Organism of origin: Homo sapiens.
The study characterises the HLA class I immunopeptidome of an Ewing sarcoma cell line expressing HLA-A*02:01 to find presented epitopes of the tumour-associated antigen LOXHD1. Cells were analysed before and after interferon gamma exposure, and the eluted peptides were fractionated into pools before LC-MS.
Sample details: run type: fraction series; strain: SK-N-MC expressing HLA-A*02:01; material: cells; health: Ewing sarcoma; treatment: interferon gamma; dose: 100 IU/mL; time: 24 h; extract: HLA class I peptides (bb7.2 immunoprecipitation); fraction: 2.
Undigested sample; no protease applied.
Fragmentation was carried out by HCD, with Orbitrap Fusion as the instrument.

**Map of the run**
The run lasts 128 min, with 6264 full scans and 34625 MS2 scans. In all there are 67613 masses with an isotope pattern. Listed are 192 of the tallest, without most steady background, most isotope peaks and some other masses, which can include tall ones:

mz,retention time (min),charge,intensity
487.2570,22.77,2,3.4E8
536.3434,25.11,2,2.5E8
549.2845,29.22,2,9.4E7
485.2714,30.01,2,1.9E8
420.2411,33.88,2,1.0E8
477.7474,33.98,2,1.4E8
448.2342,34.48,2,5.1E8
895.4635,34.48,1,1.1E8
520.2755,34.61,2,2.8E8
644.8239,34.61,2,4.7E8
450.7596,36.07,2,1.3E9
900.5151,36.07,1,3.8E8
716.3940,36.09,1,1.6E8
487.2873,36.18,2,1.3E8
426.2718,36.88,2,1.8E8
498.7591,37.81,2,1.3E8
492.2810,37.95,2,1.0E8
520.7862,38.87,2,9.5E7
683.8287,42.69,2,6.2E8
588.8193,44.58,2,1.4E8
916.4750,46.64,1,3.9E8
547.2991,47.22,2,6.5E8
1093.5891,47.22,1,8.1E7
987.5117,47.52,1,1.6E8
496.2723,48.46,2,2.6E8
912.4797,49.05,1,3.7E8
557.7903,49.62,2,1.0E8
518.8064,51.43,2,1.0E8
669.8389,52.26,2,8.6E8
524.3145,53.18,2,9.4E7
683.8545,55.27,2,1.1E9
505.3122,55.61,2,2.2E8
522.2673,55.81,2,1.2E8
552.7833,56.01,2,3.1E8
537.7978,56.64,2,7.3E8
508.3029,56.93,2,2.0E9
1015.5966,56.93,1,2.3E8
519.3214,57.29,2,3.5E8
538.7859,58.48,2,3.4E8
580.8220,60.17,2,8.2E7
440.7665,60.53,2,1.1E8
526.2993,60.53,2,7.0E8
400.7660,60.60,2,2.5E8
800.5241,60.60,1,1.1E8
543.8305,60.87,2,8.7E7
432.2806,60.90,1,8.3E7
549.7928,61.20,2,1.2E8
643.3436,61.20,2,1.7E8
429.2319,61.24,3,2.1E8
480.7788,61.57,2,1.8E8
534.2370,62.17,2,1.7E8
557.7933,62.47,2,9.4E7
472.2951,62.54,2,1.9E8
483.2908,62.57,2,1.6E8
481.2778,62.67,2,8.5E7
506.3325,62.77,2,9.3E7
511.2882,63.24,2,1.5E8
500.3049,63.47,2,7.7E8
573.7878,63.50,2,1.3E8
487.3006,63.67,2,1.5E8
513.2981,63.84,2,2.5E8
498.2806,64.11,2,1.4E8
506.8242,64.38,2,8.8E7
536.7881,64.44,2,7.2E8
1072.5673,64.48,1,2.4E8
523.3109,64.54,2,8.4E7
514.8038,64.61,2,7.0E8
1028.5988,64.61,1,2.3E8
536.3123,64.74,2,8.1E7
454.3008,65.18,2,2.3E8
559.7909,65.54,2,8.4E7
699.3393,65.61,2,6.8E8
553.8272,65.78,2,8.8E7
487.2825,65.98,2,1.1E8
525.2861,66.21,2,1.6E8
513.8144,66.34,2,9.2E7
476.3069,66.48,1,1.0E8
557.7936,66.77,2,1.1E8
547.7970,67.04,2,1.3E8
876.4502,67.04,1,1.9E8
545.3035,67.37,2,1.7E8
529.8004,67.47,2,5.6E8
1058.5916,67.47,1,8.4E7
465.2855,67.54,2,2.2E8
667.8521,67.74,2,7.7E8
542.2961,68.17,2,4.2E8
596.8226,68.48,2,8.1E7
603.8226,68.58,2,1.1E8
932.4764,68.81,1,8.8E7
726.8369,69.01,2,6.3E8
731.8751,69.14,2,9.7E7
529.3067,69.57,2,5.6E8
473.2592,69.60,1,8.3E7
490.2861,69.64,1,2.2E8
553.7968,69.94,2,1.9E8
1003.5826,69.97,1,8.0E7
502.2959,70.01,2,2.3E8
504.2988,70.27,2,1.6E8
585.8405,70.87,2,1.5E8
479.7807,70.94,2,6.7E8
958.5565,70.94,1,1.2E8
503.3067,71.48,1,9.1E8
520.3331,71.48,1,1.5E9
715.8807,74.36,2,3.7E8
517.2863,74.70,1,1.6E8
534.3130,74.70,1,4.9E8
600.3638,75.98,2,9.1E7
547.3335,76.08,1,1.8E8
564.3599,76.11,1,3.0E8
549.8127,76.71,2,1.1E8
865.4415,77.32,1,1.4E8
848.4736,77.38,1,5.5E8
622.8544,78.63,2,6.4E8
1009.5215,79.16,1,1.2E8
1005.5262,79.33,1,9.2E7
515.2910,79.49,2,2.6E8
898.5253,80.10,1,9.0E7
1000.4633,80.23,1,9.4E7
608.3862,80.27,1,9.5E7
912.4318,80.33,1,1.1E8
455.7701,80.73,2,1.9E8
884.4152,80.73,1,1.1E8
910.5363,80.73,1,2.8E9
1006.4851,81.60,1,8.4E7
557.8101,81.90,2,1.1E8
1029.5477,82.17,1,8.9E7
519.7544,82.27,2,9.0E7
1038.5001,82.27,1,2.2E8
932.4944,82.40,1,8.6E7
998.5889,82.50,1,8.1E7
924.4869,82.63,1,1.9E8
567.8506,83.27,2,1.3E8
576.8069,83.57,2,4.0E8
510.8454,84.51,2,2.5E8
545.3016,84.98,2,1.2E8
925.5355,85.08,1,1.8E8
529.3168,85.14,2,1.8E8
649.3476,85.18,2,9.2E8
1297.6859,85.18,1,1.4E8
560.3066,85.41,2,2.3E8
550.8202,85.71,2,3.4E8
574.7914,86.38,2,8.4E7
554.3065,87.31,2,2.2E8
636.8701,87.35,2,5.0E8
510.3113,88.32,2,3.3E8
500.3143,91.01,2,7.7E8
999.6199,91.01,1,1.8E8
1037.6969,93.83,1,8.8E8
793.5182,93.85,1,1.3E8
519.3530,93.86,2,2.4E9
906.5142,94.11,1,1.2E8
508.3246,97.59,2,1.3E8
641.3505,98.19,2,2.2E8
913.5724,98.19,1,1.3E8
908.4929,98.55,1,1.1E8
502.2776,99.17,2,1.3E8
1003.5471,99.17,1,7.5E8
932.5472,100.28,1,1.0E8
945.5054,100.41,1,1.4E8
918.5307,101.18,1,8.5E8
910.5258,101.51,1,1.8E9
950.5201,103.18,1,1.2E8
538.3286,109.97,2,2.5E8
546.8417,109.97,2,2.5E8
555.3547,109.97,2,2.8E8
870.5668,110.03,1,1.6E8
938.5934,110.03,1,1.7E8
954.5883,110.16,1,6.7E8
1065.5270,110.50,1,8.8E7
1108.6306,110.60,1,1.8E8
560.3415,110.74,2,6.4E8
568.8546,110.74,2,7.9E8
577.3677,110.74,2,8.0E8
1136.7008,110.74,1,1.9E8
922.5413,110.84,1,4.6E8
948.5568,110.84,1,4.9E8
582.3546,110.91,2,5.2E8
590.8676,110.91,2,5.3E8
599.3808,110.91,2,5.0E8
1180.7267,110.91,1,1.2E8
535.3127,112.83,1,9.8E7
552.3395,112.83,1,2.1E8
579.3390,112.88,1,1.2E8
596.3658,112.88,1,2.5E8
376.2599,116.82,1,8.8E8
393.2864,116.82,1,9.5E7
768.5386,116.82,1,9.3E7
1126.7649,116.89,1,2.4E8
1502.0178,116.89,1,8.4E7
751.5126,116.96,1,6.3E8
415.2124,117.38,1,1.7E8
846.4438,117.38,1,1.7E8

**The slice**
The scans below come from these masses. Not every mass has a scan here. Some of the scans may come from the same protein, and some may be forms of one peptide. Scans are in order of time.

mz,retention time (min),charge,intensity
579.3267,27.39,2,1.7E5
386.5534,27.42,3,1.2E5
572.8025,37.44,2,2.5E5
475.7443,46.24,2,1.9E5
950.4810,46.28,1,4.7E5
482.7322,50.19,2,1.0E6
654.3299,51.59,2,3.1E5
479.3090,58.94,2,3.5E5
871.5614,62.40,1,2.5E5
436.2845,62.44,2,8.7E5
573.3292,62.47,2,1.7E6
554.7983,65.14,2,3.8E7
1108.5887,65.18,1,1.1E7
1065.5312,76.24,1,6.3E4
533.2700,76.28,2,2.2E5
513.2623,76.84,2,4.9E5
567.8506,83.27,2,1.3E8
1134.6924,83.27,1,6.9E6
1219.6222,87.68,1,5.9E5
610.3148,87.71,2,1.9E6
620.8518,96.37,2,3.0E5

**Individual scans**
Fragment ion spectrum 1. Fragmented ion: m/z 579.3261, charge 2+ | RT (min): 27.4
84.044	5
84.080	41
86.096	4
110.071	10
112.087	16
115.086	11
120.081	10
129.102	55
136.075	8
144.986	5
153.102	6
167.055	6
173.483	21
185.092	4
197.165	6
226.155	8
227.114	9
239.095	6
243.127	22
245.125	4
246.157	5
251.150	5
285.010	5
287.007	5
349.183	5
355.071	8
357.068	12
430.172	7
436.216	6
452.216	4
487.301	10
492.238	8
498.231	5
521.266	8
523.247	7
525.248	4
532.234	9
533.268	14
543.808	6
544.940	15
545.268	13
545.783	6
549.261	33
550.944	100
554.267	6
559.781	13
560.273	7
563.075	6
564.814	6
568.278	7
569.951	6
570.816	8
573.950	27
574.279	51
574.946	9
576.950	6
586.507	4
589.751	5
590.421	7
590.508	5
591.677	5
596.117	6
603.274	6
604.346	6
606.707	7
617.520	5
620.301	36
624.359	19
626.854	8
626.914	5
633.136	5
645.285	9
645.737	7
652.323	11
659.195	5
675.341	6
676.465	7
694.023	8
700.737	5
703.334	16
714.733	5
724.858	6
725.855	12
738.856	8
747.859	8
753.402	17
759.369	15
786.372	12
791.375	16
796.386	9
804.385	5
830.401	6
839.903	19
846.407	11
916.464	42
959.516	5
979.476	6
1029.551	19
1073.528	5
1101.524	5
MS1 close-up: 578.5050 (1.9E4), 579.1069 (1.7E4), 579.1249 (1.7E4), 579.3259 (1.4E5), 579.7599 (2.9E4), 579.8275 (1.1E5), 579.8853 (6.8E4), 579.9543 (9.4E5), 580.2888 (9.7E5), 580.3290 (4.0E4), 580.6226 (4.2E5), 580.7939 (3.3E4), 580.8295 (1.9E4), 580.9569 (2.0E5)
Peak labels: 246.16 -> y2 +RA; 487.30 -> y4 +LQ; 624.36 -> y5 +H; 753.40 -> y6 +E; 916.46 -> y7 +Y; 1029.55 -> y8 +L; 570.82 -> p-NH3^2+; 84.04 -> immonium E-H2O; 84.08 -> immonium K-NH3; 86.10 -> immonium L/I; 110.07 -> immonium H; 112.09 -> immonium R-NH3; 136.08 -> immonium Y
Ranking:
  KLYEHLQRA: 0.90
Protein: Cullin-9 (CUL9, Q8IWT3)

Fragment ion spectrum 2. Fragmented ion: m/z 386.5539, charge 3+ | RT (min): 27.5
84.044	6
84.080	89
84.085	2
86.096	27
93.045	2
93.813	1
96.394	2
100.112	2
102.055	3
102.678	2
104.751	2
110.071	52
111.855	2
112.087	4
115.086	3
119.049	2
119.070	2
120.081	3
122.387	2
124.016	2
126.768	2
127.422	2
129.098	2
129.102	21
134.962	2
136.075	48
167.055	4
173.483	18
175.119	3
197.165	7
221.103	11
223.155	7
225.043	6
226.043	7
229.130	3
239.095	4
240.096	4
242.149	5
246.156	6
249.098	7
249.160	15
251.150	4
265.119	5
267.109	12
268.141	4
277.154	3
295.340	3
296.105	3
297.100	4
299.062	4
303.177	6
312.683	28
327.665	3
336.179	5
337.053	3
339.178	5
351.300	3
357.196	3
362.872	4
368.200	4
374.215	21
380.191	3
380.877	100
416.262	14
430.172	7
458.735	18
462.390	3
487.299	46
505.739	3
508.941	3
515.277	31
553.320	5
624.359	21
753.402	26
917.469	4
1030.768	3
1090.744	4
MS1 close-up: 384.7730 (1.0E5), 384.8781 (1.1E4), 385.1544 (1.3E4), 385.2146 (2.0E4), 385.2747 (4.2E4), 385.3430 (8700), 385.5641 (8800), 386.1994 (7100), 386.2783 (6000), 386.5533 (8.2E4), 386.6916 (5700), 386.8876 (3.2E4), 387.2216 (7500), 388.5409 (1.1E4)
Same neutral mass as scan 1, at another charge and at about the same time. Shared peaks include that scan's y2, y4, y5 and y6.
Peak labels: 246.16 -> y2 +RA; 374.22 -> y3 +Q; 487.30 -> y4 +L; 624.36 -> y5 +H; 312.68 -> y5^2+; 753.40 -> y6 +E; 458.74 -> y7^2+ +Y; 515.28 -> y8^2+ +L; 336.18 -> b5^2+; 229.13 -> y2-NH3; 368.20 -> y6-H2O^2+; 327.67 -> b5-NH3^2+; 380.88 -> p-NH3^3+; 223.16 -> int(HL-CO); 242.15 -> int(LQ); 249.10 -> int(EH-H2O); 249.16 -> int(LY-CO); 251.15 -> int(HL); 267.11 -> int(EH); 277.15 -> int(LY); 380.19 -> int(EHL); 430.17 -> int(YEH); 84.04 -> immonium E-H2O; 84.08 -> immonium K-NH3; 86.10 -> immonium L/I; 102.06 -> immonium E; 110.07 -> immonium H; 112.09 -> immonium R-NH3; 136.08 -> immonium Y
Ranking:
  KLYEHLQRA: 0.99
Protein: Cullin-9 (CUL9, Q8IWT3)

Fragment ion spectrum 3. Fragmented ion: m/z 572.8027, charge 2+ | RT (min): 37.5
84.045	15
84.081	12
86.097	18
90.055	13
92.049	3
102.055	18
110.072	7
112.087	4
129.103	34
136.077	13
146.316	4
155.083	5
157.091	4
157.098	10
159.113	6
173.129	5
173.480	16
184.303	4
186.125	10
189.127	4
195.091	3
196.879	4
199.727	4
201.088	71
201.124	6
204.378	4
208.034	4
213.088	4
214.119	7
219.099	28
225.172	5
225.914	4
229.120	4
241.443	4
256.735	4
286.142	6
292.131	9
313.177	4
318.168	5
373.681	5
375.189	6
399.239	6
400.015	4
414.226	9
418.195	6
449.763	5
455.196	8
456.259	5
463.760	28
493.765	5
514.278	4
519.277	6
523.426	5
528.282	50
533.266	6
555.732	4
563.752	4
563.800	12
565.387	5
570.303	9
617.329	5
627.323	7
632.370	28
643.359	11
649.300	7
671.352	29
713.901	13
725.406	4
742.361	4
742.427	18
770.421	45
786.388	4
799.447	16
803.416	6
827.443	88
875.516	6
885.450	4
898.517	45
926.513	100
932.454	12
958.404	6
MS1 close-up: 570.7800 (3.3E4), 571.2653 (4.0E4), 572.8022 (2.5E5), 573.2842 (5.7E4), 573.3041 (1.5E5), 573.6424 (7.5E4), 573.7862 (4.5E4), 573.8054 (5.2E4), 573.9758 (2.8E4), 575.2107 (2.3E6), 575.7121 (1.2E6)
Peak labels: 90.06 -> y1 +A; 219.10 -> y2 +E; 318.17 -> y3 +V; 375.19 -> y4 +G; 399.24 -> b3 +RLE; 456.26 -> b4 +G; 570.30 -> b5 +N; 671.35 -> b6 +T; 770.42 -> b7 +V; 827.44 -> b8 +G; 414.23 -> b8^2+; 926.51 -> b9 +V; 463.76 -> b9^2+; 528.28 -> b10^2+ +E; 201.09 -> y2-H2O; 519.28 -> b10-H2O^2+; 643.36 -> a6; 742.43 -> a7; 799.45 -> a8; 898.52 -> a9; 563.80 -> p-H2O^2+; 129.10 -> int(VG-CO); 157.10 -> int(VG); 173.13 -> int(TV-CO); 201.12 -> int(TV); 229.12 -> int(VE); 286.14 -> int(GVE); 84.05 -> immonium E-H2O; 86.10 -> immonium L/I; 102.06 -> immonium E; 112.09 -> immonium R-NH3
Ranking:
  RLEGNTVGVEA: 0.99
Protein: Ran GTPase-activating protein 1 (RANGAP1, P46060)
Probable second peptide in the scan: NVEWAKPSTN, charge 2, m/z 573.28; its peaks: 214.12 -> b2; 418.20 -> y4; 617.33 -> y6; 803.42 -> y7; 932.45 -> y8

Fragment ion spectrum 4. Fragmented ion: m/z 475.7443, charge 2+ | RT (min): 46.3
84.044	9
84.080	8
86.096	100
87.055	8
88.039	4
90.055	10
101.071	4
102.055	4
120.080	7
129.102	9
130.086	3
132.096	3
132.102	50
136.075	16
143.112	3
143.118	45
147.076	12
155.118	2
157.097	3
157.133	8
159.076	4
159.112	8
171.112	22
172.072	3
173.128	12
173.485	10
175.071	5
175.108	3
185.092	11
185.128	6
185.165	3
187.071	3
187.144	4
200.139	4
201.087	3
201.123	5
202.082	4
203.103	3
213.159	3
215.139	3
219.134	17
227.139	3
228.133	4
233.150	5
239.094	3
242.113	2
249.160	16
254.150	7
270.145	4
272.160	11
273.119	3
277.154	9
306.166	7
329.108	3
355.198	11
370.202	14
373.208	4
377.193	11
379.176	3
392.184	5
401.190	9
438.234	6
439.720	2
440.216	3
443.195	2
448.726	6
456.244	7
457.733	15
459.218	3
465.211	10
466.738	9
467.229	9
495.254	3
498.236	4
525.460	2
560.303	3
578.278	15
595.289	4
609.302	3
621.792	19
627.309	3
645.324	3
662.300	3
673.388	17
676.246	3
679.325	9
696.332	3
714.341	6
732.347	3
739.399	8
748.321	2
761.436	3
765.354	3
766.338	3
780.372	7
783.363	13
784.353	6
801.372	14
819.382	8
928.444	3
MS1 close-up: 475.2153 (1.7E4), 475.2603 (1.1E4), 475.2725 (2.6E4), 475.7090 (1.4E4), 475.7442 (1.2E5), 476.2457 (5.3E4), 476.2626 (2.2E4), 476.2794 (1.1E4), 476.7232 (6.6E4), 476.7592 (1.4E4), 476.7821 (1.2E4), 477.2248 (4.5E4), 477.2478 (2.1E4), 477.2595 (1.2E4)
Peak labels: 132.10 -> y1 +L; 219.13 -> y2 +S; 306.17 -> y3 +S; 578.28 -> y6 +TGN; 679.33 -> y7 +T; 780.37 -> y8 +T; 171.11 -> b2 +GL; 272.16 -> b3 +T; 373.21 -> b4 +T; 645.32 -> b7 +TGN; 732.35 -> b8 +S; 819.38 -> b9 +S; 201.12 -> y2-H2O; 459.22 -> y5-H2O; 662.30 -> y7-NH3; 254.15 -> b3-H2O; 355.20 -> b4-H2O; 456.24 -> b5-H2O; 627.31 -> b7-H2O; 714.34 -> b8-H2O; 801.37 -> b9-H2O; 143.12 -> a2; 466.74 -> p-H2O^2+; 467.23 -> p-NH3^2+; 147.08 -> int(SS-CO); 159.08 -> int(TG); 172.07 -> int(GN); 175.07 -> int(SS); 175.11 -> int(TT-CO); 185.09 -> int(TT-H2O); 187.14 -> int(LT-CO); 202.08 -> int(NS); 203.10 -> int(TT); 215.14 -> int(LT); 273.12 -> int(TGN); 86.10 -> immonium L/I; 87.06 -> immonium N
Ranking:
  GLTTTGNSSL: 0.99
Protein: Zinc finger RNA-binding protein (ZFR, Q96KR1)

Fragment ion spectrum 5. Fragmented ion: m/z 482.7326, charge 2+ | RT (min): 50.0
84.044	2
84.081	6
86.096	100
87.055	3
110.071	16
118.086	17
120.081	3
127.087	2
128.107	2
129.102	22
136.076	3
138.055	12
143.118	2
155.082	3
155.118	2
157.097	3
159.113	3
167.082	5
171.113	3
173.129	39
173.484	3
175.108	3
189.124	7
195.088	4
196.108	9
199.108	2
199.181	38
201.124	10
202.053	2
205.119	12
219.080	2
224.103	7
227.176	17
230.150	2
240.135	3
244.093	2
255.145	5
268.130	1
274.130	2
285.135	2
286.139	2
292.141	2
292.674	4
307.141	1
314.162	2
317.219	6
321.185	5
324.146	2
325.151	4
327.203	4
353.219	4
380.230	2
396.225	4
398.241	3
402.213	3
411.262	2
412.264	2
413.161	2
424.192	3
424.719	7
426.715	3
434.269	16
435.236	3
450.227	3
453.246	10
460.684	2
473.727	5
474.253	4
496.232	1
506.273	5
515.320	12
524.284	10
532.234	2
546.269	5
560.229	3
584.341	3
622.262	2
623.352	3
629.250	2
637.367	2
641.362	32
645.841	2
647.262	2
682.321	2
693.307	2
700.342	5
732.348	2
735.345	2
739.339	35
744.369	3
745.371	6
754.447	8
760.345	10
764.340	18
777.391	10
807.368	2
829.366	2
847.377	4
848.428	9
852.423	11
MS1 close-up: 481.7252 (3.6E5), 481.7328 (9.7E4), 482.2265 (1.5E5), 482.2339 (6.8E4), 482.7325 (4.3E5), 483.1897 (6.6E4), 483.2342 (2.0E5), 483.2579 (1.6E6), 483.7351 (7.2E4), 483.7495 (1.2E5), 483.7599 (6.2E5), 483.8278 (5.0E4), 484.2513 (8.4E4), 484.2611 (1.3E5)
Peak labels: 118.09 -> y1 +V; 205.12 -> y2 +S; 546.27 -> y5 +HGF; 693.31 -> y6 +M[+15.9949]; 764.34 -> y7 +A; 201.12 -> b2 +SL; 307.14 -> b6^2+; 760.35 -> b7 +F; 847.38 -> b8 +S; 424.19 -> b8^2+; 700.34 -> y7-CH4SO; 829.37 -> b8-H2O; 173.13 -> a2; 732.35 -> a7; 473.73 -> p-H2O^2+; 413.16 -> int(AM[+15.9949]HG); 86.10 -> immonium L/I; 110.07 -> immonium H; 120.08 -> immonium F
Ranking:
  SLAM[+15.9949]HGFSV: 0.99
Protein: Chitobiosyldiphosphodolichol beta-mannosyltransferase (ALG1, Q9BT22)

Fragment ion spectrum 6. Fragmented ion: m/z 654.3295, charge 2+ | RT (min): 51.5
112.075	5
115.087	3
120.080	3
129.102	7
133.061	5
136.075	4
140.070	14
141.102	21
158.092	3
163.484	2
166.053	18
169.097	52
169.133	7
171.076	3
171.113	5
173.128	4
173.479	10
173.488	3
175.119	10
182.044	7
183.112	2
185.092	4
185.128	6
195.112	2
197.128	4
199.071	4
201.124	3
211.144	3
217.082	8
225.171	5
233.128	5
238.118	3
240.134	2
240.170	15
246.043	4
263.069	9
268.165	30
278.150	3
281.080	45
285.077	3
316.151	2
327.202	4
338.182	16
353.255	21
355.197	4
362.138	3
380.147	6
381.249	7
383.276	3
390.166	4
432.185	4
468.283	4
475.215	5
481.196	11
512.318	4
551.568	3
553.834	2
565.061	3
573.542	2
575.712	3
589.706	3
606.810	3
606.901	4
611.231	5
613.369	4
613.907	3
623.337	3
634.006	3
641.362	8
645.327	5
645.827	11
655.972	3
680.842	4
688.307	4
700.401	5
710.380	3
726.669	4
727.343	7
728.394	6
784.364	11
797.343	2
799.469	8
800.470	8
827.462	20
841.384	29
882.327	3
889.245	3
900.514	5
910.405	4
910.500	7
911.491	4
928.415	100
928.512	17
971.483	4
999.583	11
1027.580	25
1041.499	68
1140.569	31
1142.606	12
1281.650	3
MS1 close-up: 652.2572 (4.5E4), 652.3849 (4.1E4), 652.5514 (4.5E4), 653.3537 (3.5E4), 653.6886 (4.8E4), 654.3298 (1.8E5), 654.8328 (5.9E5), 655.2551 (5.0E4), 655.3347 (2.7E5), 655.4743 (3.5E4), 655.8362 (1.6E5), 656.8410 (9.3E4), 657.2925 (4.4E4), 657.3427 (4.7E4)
Peak labels: 166.05 -> y1 +M[+15.9949]; 281.08 -> y2 +D; 380.15 -> y3 +V; 481.20 -> y4 +T; 383.28 -> b3 +RLI; 512.32 -> b4 +E; 641.36 -> b5 +E; 728.39 -> b6 +S; 827.46 -> b7 +V; 928.51 -> b8 +T; 1027.58 -> b9 +V; 1142.61 -> b10 +D; 217.08 -> y2-CH4SO; 263.07 -> y2-H2O; 316.15 -> y3-CH4SO; 362.14 -> y3-H2O; 710.38 -> b6-H2O; 910.50 -> b8-H2O; 911.49 -> b8-NH3; 613.37 -> a5; 700.40 -> a6; 799.47 -> a7; 900.51 -> a8; 999.58 -> a9; 645.33 -> p-H2O^2+
Ranking:
  RLIEESVTVDM[+15.9949]: 0.99
Protein: Nuclear pore complex protein Nup160 (NUP160, Q12769)

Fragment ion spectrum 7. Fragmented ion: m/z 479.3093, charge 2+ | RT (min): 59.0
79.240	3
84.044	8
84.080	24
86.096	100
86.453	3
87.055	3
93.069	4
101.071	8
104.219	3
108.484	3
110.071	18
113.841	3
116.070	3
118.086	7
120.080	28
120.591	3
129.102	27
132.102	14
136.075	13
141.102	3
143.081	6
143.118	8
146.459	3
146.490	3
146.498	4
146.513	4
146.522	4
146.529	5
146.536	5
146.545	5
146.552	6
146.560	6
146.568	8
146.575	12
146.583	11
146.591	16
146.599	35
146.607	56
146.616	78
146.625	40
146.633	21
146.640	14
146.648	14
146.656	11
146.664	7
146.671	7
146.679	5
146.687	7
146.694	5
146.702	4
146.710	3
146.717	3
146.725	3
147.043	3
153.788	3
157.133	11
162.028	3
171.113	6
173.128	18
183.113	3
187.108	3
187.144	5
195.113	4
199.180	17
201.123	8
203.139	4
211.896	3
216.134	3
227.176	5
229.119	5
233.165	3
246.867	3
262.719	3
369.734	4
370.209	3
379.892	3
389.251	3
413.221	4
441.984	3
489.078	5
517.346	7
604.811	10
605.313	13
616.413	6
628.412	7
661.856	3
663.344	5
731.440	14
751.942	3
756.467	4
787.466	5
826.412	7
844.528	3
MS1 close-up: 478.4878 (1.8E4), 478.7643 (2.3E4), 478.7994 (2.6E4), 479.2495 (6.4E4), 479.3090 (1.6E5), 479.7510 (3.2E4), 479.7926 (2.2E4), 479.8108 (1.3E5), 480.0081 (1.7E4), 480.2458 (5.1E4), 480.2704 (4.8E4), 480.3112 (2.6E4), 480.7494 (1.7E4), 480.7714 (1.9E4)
Peak labels: 132.10 -> y1 +L; 389.25 -> y3 +TR; 517.35 -> y4 +K; 616.41 -> y5 +V; 731.44 -> y6 +D; 844.53 -> y7 +L; 227.18 -> b2 +LL; 199.18 -> a2; 84.08 -> immonium K-NH3; 86.10 -> immonium L/I
Ranking:
  LLDVKTRL: 0.90
Protein: Keratin, type I cytoskeletal 17 (KRT17, Q04695) (or a close relative), a common contaminant

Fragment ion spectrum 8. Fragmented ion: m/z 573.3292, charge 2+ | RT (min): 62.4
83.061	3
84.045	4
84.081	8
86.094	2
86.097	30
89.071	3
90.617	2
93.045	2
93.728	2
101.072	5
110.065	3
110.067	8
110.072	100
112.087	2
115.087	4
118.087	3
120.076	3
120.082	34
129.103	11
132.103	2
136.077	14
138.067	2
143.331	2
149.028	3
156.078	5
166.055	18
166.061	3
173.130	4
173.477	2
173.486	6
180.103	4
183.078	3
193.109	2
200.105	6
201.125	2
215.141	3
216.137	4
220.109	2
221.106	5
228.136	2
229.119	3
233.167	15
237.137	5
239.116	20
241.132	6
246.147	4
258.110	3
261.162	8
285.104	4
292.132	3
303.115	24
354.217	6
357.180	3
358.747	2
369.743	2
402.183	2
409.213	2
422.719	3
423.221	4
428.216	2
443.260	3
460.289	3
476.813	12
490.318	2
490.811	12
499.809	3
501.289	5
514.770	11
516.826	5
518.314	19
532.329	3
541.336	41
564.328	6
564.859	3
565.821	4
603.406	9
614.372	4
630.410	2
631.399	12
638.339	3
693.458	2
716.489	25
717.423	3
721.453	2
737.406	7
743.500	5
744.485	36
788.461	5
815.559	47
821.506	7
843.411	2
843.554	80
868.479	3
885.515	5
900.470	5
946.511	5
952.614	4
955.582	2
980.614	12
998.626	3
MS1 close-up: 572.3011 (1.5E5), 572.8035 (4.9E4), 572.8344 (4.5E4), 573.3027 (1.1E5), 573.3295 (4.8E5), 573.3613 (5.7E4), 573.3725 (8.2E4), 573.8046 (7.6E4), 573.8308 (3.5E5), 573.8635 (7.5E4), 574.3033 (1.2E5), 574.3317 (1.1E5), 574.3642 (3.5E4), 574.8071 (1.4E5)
Peak labels: 166.06 -> y1 +M[+15.9949]; 303.12 -> y2 +H; 402.18 -> y3 +V; 885.52 -> y7; 443.26 -> y7^2+; 261.16 -> b2 +FL; 518.31 -> b4 +TR; 631.40 -> b5 +L; 744.49 -> b6 +L; 843.55 -> b7 +V; 980.61 -> b8 +H; 490.81 -> b8^2+; 239.12 -> y2-CH4SO; 285.10 -> y2-H2O; 821.51 -> y7-CH4SO; 868.48 -> y7-NH3; 501.29 -> b4-NH3; 614.37 -> b5-NH3; 233.17 -> a2; 490.32 -> a4; 603.41 -> a5; 716.49 -> a6; 815.56 -> a7; 952.61 -> a8; 541.34 -> p-CH4SO^2+; 564.33 -> p-H2O^2+; 215.14 -> int(LT); 237.14 -> int(VH); 86.10 -> immonium L/I; 110.07 -> immonium H; 112.09 -> immonium R-NH3; 120.08 -> immonium F
Ranking:
  FLTRLLVHM[+15.9949]: 0.99
Protein: Ran GTPase-activating protein 1 (RANGAP1, P46060)

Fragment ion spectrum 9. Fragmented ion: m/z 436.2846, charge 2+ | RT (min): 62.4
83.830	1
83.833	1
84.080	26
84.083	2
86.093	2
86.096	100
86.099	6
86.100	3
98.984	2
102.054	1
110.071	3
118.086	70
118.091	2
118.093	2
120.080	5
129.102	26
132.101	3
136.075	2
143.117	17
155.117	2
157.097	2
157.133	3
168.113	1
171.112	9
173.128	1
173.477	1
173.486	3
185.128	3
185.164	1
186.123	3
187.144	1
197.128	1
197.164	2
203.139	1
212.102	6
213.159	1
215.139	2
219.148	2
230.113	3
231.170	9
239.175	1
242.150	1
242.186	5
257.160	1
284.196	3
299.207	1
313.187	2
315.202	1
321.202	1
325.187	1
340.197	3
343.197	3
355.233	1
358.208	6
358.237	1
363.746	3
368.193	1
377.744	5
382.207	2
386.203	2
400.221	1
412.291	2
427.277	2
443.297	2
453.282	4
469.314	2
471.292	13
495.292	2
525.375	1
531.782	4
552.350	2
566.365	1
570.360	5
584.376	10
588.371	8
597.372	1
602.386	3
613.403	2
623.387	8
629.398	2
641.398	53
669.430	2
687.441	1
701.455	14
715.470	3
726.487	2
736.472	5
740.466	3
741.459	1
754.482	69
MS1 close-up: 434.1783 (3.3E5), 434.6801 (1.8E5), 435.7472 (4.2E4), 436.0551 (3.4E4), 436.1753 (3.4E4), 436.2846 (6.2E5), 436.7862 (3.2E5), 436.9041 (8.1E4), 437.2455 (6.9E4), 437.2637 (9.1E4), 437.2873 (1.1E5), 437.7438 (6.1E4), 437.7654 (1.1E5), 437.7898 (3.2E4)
Peak labels: 118.09 -> y1 +V; 231.17 -> y2 +L; 588.37 -> y6; 701.46 -> y7 +L; 171.11 -> b2 +GL; 284.20 -> b3 +L; 412.29 -> b4 +K; 469.31 -> b5 +G; 570.36 -> b6 +T; 641.40 -> b7 +A; 321.20 -> b7^2+; 754.48 -> b8 +L; 377.74 -> b8^2+; 213.16 -> y2-H2O; 552.35 -> b6-H2O; 623.39 -> b7-H2O; 736.47 -> b8-H2O; 143.12 -> a2; 613.40 -> a7; 726.49 -> a8; 427.28 -> p-H2O^2+; 157.13 -> int(AL-CO); 185.13 -> int(AL); 186.12 -> int(KG); 212.10 -> int(GTA-H2O); 230.11 -> int(GTA); 242.19 -> int(LK); 299.21 -> int(LKG); 343.20 -> int(GTAL); 358.21 -> int(KGTA); 84.08 -> immonium K-NH3; 86.10 -> immonium L/I
Ranking:
  GLLKGTALV: 0.99
Protein: Transportin-3 (TNPO3, Q9Y5L0)

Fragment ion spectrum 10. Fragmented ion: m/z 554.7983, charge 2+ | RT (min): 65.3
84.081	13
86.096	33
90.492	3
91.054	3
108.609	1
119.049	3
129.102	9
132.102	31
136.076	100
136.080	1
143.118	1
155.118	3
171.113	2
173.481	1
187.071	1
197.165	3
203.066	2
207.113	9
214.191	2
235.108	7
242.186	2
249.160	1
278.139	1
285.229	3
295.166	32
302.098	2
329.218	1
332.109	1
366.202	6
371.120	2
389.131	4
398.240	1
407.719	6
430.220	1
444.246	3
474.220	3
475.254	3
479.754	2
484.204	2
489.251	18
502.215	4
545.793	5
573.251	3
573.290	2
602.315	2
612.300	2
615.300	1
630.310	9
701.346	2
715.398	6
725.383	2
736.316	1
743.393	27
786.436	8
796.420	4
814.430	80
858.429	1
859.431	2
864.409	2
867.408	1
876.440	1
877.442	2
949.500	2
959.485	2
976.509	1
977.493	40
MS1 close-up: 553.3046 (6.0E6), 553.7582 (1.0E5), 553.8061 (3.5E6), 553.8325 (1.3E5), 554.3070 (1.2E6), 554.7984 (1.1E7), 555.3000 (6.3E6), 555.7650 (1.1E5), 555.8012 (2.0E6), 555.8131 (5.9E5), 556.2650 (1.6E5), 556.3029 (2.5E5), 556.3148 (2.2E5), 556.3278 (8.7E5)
Peak labels: 132.10 -> y1 +L; 295.17 -> y2 +Y; 366.20 -> y3 +A; 867.41 -> y8; 242.19 -> b2 +KI; 329.22 -> b3 +S; 444.25 -> b4 +D; 573.29 -> b5 +E; 630.31 -> b6 +G; 743.39 -> b7 +I; 814.43 -> b8 +A; 407.72 -> b8^2+; 977.49 -> b9 +Y; 489.25 -> b9^2+; 278.14 -> b5-H2O^2+; 612.30 -> b6-H2O; 725.38 -> b7-H2O; 796.42 -> b8-H2O; 959.49 -> b9-H2O; 214.19 -> a2; 602.32 -> a6; 715.40 -> a7; 786.44 -> a8; 949.50 -> a9; 545.79 -> p-H2O^2+; 143.12 -> int(GI-CO); 171.11 -> int(GI); 187.07 -> int(EG); 203.07 -> int(SD); 207.11 -> int(AY-CO); 235.11 -> int(AY); 302.10 -> int(DEG); 332.11 -> int(SDE); 389.13 -> int(SDEG); 84.08 -> immonium K-NH3; 86.10 -> immonium L/I; 136.08 -> immonium Y
Ranking:
  KISDEGIAYL: 0.99
Protein: Replication factor C subunit 4 (RFC4, P35249)

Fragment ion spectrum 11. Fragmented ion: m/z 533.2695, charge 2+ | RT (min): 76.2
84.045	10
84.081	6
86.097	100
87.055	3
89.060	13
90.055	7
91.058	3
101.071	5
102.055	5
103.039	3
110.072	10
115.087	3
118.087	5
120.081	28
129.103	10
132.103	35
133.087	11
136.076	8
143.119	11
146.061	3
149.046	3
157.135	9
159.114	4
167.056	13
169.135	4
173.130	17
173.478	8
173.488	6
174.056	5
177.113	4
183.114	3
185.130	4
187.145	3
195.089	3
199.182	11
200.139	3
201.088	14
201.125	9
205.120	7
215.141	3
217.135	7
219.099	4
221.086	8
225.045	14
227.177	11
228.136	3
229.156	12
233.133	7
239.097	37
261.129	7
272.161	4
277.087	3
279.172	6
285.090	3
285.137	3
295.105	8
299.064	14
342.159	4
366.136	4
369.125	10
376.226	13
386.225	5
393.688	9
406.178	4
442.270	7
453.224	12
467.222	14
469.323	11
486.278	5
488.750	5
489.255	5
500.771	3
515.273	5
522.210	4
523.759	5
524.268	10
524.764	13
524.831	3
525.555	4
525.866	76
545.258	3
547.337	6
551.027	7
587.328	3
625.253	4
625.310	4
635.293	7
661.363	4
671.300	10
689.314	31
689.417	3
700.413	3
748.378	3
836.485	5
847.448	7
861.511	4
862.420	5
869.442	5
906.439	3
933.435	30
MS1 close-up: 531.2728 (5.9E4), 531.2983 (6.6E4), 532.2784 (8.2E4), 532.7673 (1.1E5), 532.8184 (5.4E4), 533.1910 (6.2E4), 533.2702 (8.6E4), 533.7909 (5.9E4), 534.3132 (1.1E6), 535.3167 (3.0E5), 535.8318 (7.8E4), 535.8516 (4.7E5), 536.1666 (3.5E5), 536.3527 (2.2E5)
Peak labels: 90.06 -> y1 +A; 219.10 -> y2 +E; 366.14 -> y3 +M[+15.9949]; 227.18 -> b2 +LL; 486.28 -> b4 +MQ; 587.33 -> b5 +T; 700.41 -> b6 +L; 847.45 -> b7 +M[+15.9949]; 201.09 -> y2-H2O; 199.18 -> a2; 524.27 -> p-H2O^2+; 524.76 -> p-NH3^2+; 84.05 -> immonium E-H2O; 86.10 -> immonium L/I; 101.07 -> immonium Q; 102.06 -> immonium E
Ranking:
  LLMQTLM[+15.9949]EA: 0.90
Protein: Melanoma-associated antigen D1 (MAGED1, Q9Y5V3)
Probable second peptide in the scan: M[+15.9949]LFHGSPFI, charge 2, m/z 532.77; its peaks: 132.10 -> y1; 261.13 -> b2; 279.17 -> y2; 376.23 -> y3; 545.26 -> b4; 689.31 -> b6; 933.44 -> b8

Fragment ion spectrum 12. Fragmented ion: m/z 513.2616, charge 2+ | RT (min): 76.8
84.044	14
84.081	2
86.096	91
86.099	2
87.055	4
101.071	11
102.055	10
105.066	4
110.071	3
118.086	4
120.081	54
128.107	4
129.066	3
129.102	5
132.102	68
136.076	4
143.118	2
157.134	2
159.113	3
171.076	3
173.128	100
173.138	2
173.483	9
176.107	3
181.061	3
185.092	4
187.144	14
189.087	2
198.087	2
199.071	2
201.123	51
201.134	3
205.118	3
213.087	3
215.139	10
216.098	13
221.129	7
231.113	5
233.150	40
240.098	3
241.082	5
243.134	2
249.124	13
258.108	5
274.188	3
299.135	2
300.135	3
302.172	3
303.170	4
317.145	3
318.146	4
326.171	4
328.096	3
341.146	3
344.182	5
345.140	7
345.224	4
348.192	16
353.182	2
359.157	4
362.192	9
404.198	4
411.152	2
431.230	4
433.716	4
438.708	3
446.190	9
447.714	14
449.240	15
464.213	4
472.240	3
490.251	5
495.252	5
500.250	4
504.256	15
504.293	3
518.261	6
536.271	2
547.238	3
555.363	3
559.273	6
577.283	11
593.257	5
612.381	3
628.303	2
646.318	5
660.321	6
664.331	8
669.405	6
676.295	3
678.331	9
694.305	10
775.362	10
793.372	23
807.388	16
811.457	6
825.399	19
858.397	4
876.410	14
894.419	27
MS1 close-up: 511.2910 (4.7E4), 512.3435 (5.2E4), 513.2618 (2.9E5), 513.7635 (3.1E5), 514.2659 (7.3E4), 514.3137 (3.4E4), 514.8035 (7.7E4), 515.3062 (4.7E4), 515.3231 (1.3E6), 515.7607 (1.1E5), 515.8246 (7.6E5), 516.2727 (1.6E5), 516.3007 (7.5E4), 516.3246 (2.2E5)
Peak labels: 132.10 -> y1 +L; 233.15 -> y2 +T; 362.19 -> y3 +E; 490.25 -> y4 +Q; 577.28 -> y5 +S; 678.33 -> y6 +T; 825.40 -> y7 +F; 201.12 -> b2 +SL; 348.19 -> b3 +F; 449.24 -> b4 +T; 536.27 -> b5 +S; 664.33 -> b6 +Q; 793.37 -> b7 +E; 894.42 -> b8 +T; 215.14 -> y2-H2O; 344.18 -> y3-H2O; 472.24 -> y4-H2O; 559.27 -> y5-H2O; 660.32 -> y6-H2O; 807.39 -> y7-H2O; 431.23 -> b4-H2O; 518.26 -> b5-H2O; 646.32 -> b6-H2O; 775.36 -> b7-H2O; 876.41 -> b8-H2O; 173.13 -> a2; 504.26 -> p-H2O^2+; 171.08 -> int(TS-H2O); 189.09 -> int(TS); 198.09 -> int(SQ-H2O); 216.10 -> int(SQ); 221.13 -> int(FT-CO); 231.11 -> int(FT-H2O); 240.10 -> int(QE-H2O); 249.12 -> int(FT); 258.11 -> int(QE); 299.14 -> int(TSQ-H2O); 317.15 -> int(TSQ); 341.15 -> int(QET-H2O); 345.14 -> int(SQE); 359.16 -> int(QET); 446.19 -> int(TSQE); 464.21 -> int(FTSQ); 84.04 -> immonium E-H2O; 86.10 -> immonium L/I; 101.07 -> immonium Q; 102.06 -> immonium E; 120.08 -> immonium F
Ranking:
  SLFTSQETL: 0.99
Protein: Nuclear pore complex protein Nup160 (NUP160, Q12769)

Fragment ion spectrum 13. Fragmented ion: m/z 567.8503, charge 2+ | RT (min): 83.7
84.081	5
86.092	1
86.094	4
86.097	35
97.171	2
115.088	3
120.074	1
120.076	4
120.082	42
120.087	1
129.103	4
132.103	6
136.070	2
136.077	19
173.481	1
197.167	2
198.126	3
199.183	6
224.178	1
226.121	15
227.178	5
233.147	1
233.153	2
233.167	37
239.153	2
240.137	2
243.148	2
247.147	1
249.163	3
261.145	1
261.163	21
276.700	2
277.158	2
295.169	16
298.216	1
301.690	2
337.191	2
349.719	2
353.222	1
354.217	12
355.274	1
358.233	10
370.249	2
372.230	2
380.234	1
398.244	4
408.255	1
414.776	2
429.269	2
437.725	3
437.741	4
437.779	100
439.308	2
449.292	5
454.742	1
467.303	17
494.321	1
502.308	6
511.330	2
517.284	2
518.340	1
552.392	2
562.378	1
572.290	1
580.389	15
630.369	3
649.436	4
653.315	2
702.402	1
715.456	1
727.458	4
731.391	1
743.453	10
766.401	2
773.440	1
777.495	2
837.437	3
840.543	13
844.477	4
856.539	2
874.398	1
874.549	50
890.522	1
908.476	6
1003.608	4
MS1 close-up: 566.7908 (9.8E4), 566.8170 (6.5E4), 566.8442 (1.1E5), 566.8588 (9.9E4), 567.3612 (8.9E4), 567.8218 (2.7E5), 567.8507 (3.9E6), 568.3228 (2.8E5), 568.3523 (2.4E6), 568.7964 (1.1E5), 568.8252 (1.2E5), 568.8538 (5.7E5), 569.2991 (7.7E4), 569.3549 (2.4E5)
Peak labels: 132.10 -> y1 +L; 295.17 -> y2 +Y; 408.26 -> y3 +I; 649.44 -> y5 +KI; 777.50 -> y6 +Q; 874.55 -> y7 +P; 437.78 -> y7^2+; 494.32 -> y8^2+ +L; 261.16 -> b2 +FL; 727.46 -> b6; 840.54 -> b7 +I; 1003.61 -> b8 +Y; 502.31 -> b8^2+; 277.16 -> y2-H2O; 429.27 -> y7-NH3^2+; 233.17 -> a2; 198.13 -> int(PQ-CO); 199.18 -> int(II-CO); 226.12 -> int(PQ); 227.18 -> int(II); 354.22 -> int(PQK); 355.27 -> int(KII); 370.25 -> int(QKI); 467.30 -> int(LPQK); 518.34 -> int(KIIY); 580.39 -> int(PQKII); 743.45 -> int(PQKIIY); 84.08 -> immonium K-NH3; 86.10 -> immonium L/I; 120.08 -> immonium F; 136.08 -> immonium Y
Ranking:
  FLPQKIIYL: 0.99
Protein: Proteasome activator complex subunit 2 (PSME2, Q9UL46)

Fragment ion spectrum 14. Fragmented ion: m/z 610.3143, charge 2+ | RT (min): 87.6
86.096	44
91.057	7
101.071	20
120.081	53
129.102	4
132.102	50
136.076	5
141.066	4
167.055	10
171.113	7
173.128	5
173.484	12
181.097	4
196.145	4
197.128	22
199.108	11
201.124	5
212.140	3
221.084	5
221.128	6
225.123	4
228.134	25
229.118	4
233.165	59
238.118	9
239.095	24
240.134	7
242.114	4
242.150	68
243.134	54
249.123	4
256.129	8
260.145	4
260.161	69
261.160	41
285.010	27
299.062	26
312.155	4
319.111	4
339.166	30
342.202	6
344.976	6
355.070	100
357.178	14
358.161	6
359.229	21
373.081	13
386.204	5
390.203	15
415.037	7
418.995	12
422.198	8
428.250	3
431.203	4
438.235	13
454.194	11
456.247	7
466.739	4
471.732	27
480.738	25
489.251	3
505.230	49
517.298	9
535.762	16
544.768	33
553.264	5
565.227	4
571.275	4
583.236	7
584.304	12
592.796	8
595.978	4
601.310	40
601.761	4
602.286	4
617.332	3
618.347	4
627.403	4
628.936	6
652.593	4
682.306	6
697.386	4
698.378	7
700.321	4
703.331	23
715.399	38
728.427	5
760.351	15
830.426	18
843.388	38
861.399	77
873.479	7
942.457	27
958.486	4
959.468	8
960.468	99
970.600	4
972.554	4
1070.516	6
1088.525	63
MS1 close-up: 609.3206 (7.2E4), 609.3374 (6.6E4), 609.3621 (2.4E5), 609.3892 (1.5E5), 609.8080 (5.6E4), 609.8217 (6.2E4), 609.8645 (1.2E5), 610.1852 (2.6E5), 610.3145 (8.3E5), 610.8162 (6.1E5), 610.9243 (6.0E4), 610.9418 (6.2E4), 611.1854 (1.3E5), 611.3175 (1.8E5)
Peak labels: 132.10 -> y1 +L; 260.16 -> y2 +Q; 359.23 -> y3 +V; 517.30 -> y5 +GT; 618.35 -> y6 +T; 715.40 -> y7 +P; 830.43 -> y8 +D; 959.47 -> y9 +E; 261.16 -> b2 +FL; 390.20 -> b3 +E; 505.23 -> b4 +D; 602.29 -> b5 +P; 703.33 -> b6 +T; 760.35 -> b7 +G; 861.40 -> b8 +T; 960.47 -> b9 +V; 1088.53 -> b10 +Q; 242.15 -> y2-H2O; 243.13 -> y2-NH3; 342.20 -> y3-NH3; 697.39 -> y7-H2O; 698.38 -> y7-NH3; 843.39 -> b8-H2O; 942.46 -> b9-H2O; 1070.52 -> b10-H2O; 233.17 -> a2; 601.31 -> p-H2O^2+; 171.11 -> int(PT-CO); 173.13 -> int(TV-CO); 181.10 -> int(PT-H2O); 199.11 -> int(PT); 201.12 -> int(TV); 228.13 -> int(VQ); 238.12 -> int(PTG-H2O); 256.13 -> int(PTG); 357.18 -> int(PTGT); 358.16 -> int(LED); 386.20 -> int(GTVQ); 456.25 -> int(PTGTV); 584.30 -> int(PTGTVQ); 86.10 -> immonium L/I; 101.07 -> immonium Q; 120.08 -> immonium F
Ranking:
  FLEDPTGTVQL: 0.99
Protein: DNA polymerase epsilon subunit 2 (POLE2, P56282)

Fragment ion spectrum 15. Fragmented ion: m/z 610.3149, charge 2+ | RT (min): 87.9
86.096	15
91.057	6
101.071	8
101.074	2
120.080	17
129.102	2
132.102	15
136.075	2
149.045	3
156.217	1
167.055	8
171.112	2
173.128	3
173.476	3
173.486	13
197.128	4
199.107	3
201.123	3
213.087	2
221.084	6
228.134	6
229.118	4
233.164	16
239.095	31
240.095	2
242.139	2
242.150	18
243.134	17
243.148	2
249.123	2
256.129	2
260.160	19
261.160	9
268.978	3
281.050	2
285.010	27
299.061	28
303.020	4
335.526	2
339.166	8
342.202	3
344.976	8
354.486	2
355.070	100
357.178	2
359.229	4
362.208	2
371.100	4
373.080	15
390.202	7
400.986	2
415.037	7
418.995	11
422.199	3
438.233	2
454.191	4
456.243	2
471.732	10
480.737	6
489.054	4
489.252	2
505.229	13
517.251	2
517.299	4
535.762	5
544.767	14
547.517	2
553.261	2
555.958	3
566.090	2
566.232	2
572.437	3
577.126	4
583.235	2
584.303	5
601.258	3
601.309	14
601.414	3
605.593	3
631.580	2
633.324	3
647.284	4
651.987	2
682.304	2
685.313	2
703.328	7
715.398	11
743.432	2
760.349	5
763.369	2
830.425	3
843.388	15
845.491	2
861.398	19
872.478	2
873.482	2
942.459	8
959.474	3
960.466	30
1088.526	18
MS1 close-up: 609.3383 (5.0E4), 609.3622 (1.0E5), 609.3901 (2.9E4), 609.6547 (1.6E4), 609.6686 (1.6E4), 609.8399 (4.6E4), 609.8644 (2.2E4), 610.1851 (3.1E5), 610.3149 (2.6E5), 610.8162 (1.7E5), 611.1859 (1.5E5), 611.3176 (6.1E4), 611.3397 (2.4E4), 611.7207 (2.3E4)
The same precursor as scan 14 and at about the same time. Shared peaks include scan 14's b10, y1, y2, y3, y5, y7, y8 and y9.
Peak labels: 132.10 -> y1 +L; 260.16 -> y2 +Q; 359.23 -> y3 +V; 517.30 -> y5 +GT; 715.40 -> y7 +PT; 830.43 -> y8 +D; 959.47 -> y9 +E; 261.16 -> b2 +FL; 390.20 -> b3 +E; 505.23 -> b4 +D; 703.33 -> b6 +PT; 760.35 -> b7 +G; 861.40 -> b8 +T; 960.47 -> b9 +V; 1088.53 -> b10 +Q; 242.15 -> y2-H2O; 243.13 -> y2-NH3; 342.20 -> y3-NH3; 243.15 -> b2-H2O; 685.31 -> b6-H2O; 843.39 -> b8-H2O; 942.46 -> b9-H2O; 233.16 -> a2; 362.21 -> a3; 601.31 -> p-H2O^2+; 256.13 -> int(PTG); 357.18 -> int(PTGT); 456.24 -> int(PTGTV); 584.30 -> int(PTGTVQ); 86.10 -> immonium L/I; 101.07 -> immonium Q; 120.08 -> immonium F
Ranking:
  FLEDPTGTVQL: 0.99
Protein: DNA polymerase epsilon subunit 2 (POLE2, P56282)

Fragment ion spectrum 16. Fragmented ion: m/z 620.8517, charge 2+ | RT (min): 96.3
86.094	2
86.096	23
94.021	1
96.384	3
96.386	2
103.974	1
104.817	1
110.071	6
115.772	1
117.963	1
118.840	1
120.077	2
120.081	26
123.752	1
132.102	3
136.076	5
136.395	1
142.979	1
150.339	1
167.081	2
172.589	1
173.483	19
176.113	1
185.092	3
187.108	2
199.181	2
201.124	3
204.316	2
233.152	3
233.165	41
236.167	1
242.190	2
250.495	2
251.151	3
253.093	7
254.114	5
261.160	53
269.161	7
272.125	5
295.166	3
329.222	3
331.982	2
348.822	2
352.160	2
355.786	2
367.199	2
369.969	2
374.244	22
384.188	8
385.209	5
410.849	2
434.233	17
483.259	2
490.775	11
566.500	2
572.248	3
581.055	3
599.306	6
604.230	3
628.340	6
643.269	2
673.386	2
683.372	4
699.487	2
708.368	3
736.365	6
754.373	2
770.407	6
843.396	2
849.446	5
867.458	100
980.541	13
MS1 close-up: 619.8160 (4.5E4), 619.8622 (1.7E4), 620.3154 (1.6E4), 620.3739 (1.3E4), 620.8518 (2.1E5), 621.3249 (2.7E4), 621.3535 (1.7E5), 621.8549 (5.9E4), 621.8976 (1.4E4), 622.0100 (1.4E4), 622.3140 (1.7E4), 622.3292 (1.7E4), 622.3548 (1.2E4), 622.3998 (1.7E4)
Peak labels: 132.10 -> y1 +L; 269.16 -> y2 +H; 384.19 -> y3 +D; 483.26 -> y4 +V; 683.37 -> y6 +SL; 770.41 -> y7 +S; 867.46 -> y8 +P; 434.23 -> y8^2+; 980.54 -> y9 +I; 490.78 -> y9^2+; 261.16 -> b2 +FL; 374.24 -> b3 +I; 251.15 -> y2-H2O; 849.45 -> y8-H2O; 233.17 -> a2; 167.08 -> int(PS-H2O); 185.09 -> int(PS); 201.12 -> int(SL); 253.09 -> int(DH); 254.11 -> int(PSS-H2O); 272.13 -> int(PSS); 352.16 -> int(VDH); 385.21 -> int(IPSS); 599.31 -> int(PSSLVD); 86.10 -> immonium L/I; 110.07 -> immonium H; 120.08 -> immonium F
Ranking:
  FLIPSSLVDHL: 0.99
Protein: Nuclear pore complex protein Nup160 (NUP160, Q12769)

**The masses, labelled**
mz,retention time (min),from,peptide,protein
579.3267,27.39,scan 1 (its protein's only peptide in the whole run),KLYEHLQRA,CUL9 (rests on one peptide)
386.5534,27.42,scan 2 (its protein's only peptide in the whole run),KLYEHLQRA,CUL9 (rests on one peptide)
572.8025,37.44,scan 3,RLEGNTVGVEA,RANGAP1
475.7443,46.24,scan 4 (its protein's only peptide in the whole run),GLTTTGNSSL,ZFR (rests on one peptide)
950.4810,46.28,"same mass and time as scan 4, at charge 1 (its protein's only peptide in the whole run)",GLTTTGNSSL,ZFR (rests on one peptide)
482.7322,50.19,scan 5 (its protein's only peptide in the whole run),SLAM[+15.9949]HGFSV,ALG1 (rests on one peptide)
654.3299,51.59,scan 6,RLIEESVTVDM[+15.9949],NUP160
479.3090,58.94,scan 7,LLDVKTRL,"KRT17 (or a close relative), a contaminant"
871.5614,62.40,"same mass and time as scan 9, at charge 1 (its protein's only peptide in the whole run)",GLLKGTALV,TNPO3 (rests on one peptide)
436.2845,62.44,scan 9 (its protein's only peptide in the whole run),GLLKGTALV,TNPO3 (rests on one peptide)
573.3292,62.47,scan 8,FLTRLLVHM[+15.9949],RANGAP1
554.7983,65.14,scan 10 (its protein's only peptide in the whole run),KISDEGIAYL,RFC4 (rests on one peptide)
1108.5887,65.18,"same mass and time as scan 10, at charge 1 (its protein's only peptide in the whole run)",KISDEGIAYL,RFC4 (rests on one peptide)
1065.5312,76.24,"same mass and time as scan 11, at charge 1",LLMQTLM[+15.9949]EA,MAGED1
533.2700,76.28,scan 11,LLMQTLM[+15.9949]EA,MAGED1
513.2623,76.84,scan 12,SLFTSQETL,NUP160
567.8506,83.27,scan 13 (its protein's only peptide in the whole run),FLPQKIIYL,PSME2 (rests on one peptide)
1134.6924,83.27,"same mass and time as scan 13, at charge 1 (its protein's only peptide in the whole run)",FLPQKIIYL,PSME2 (rests on one peptide)
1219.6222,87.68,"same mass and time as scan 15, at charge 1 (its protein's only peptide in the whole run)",FLEDPTGTVQL,POLE2 (rests on one peptide)
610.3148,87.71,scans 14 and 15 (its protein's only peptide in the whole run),FLEDPTGTVQL,POLE2 (rests on one peptide)
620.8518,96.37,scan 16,FLIPSSLVDHL,NUP160

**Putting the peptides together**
- Scans 3 and 8: 2 peptides of Ran GTPase-activating protein 1 (RANGAP1, P46060). These scans cover residues 55-65 and 512-520 of its 587 residues.
- Scans 6, 12 and 16: 3 peptides of Nuclear pore complex protein Nup160 (NUP160, Q12769). These scans cover residues 388-396, 567-577 and 611-621 of its 1436 residues.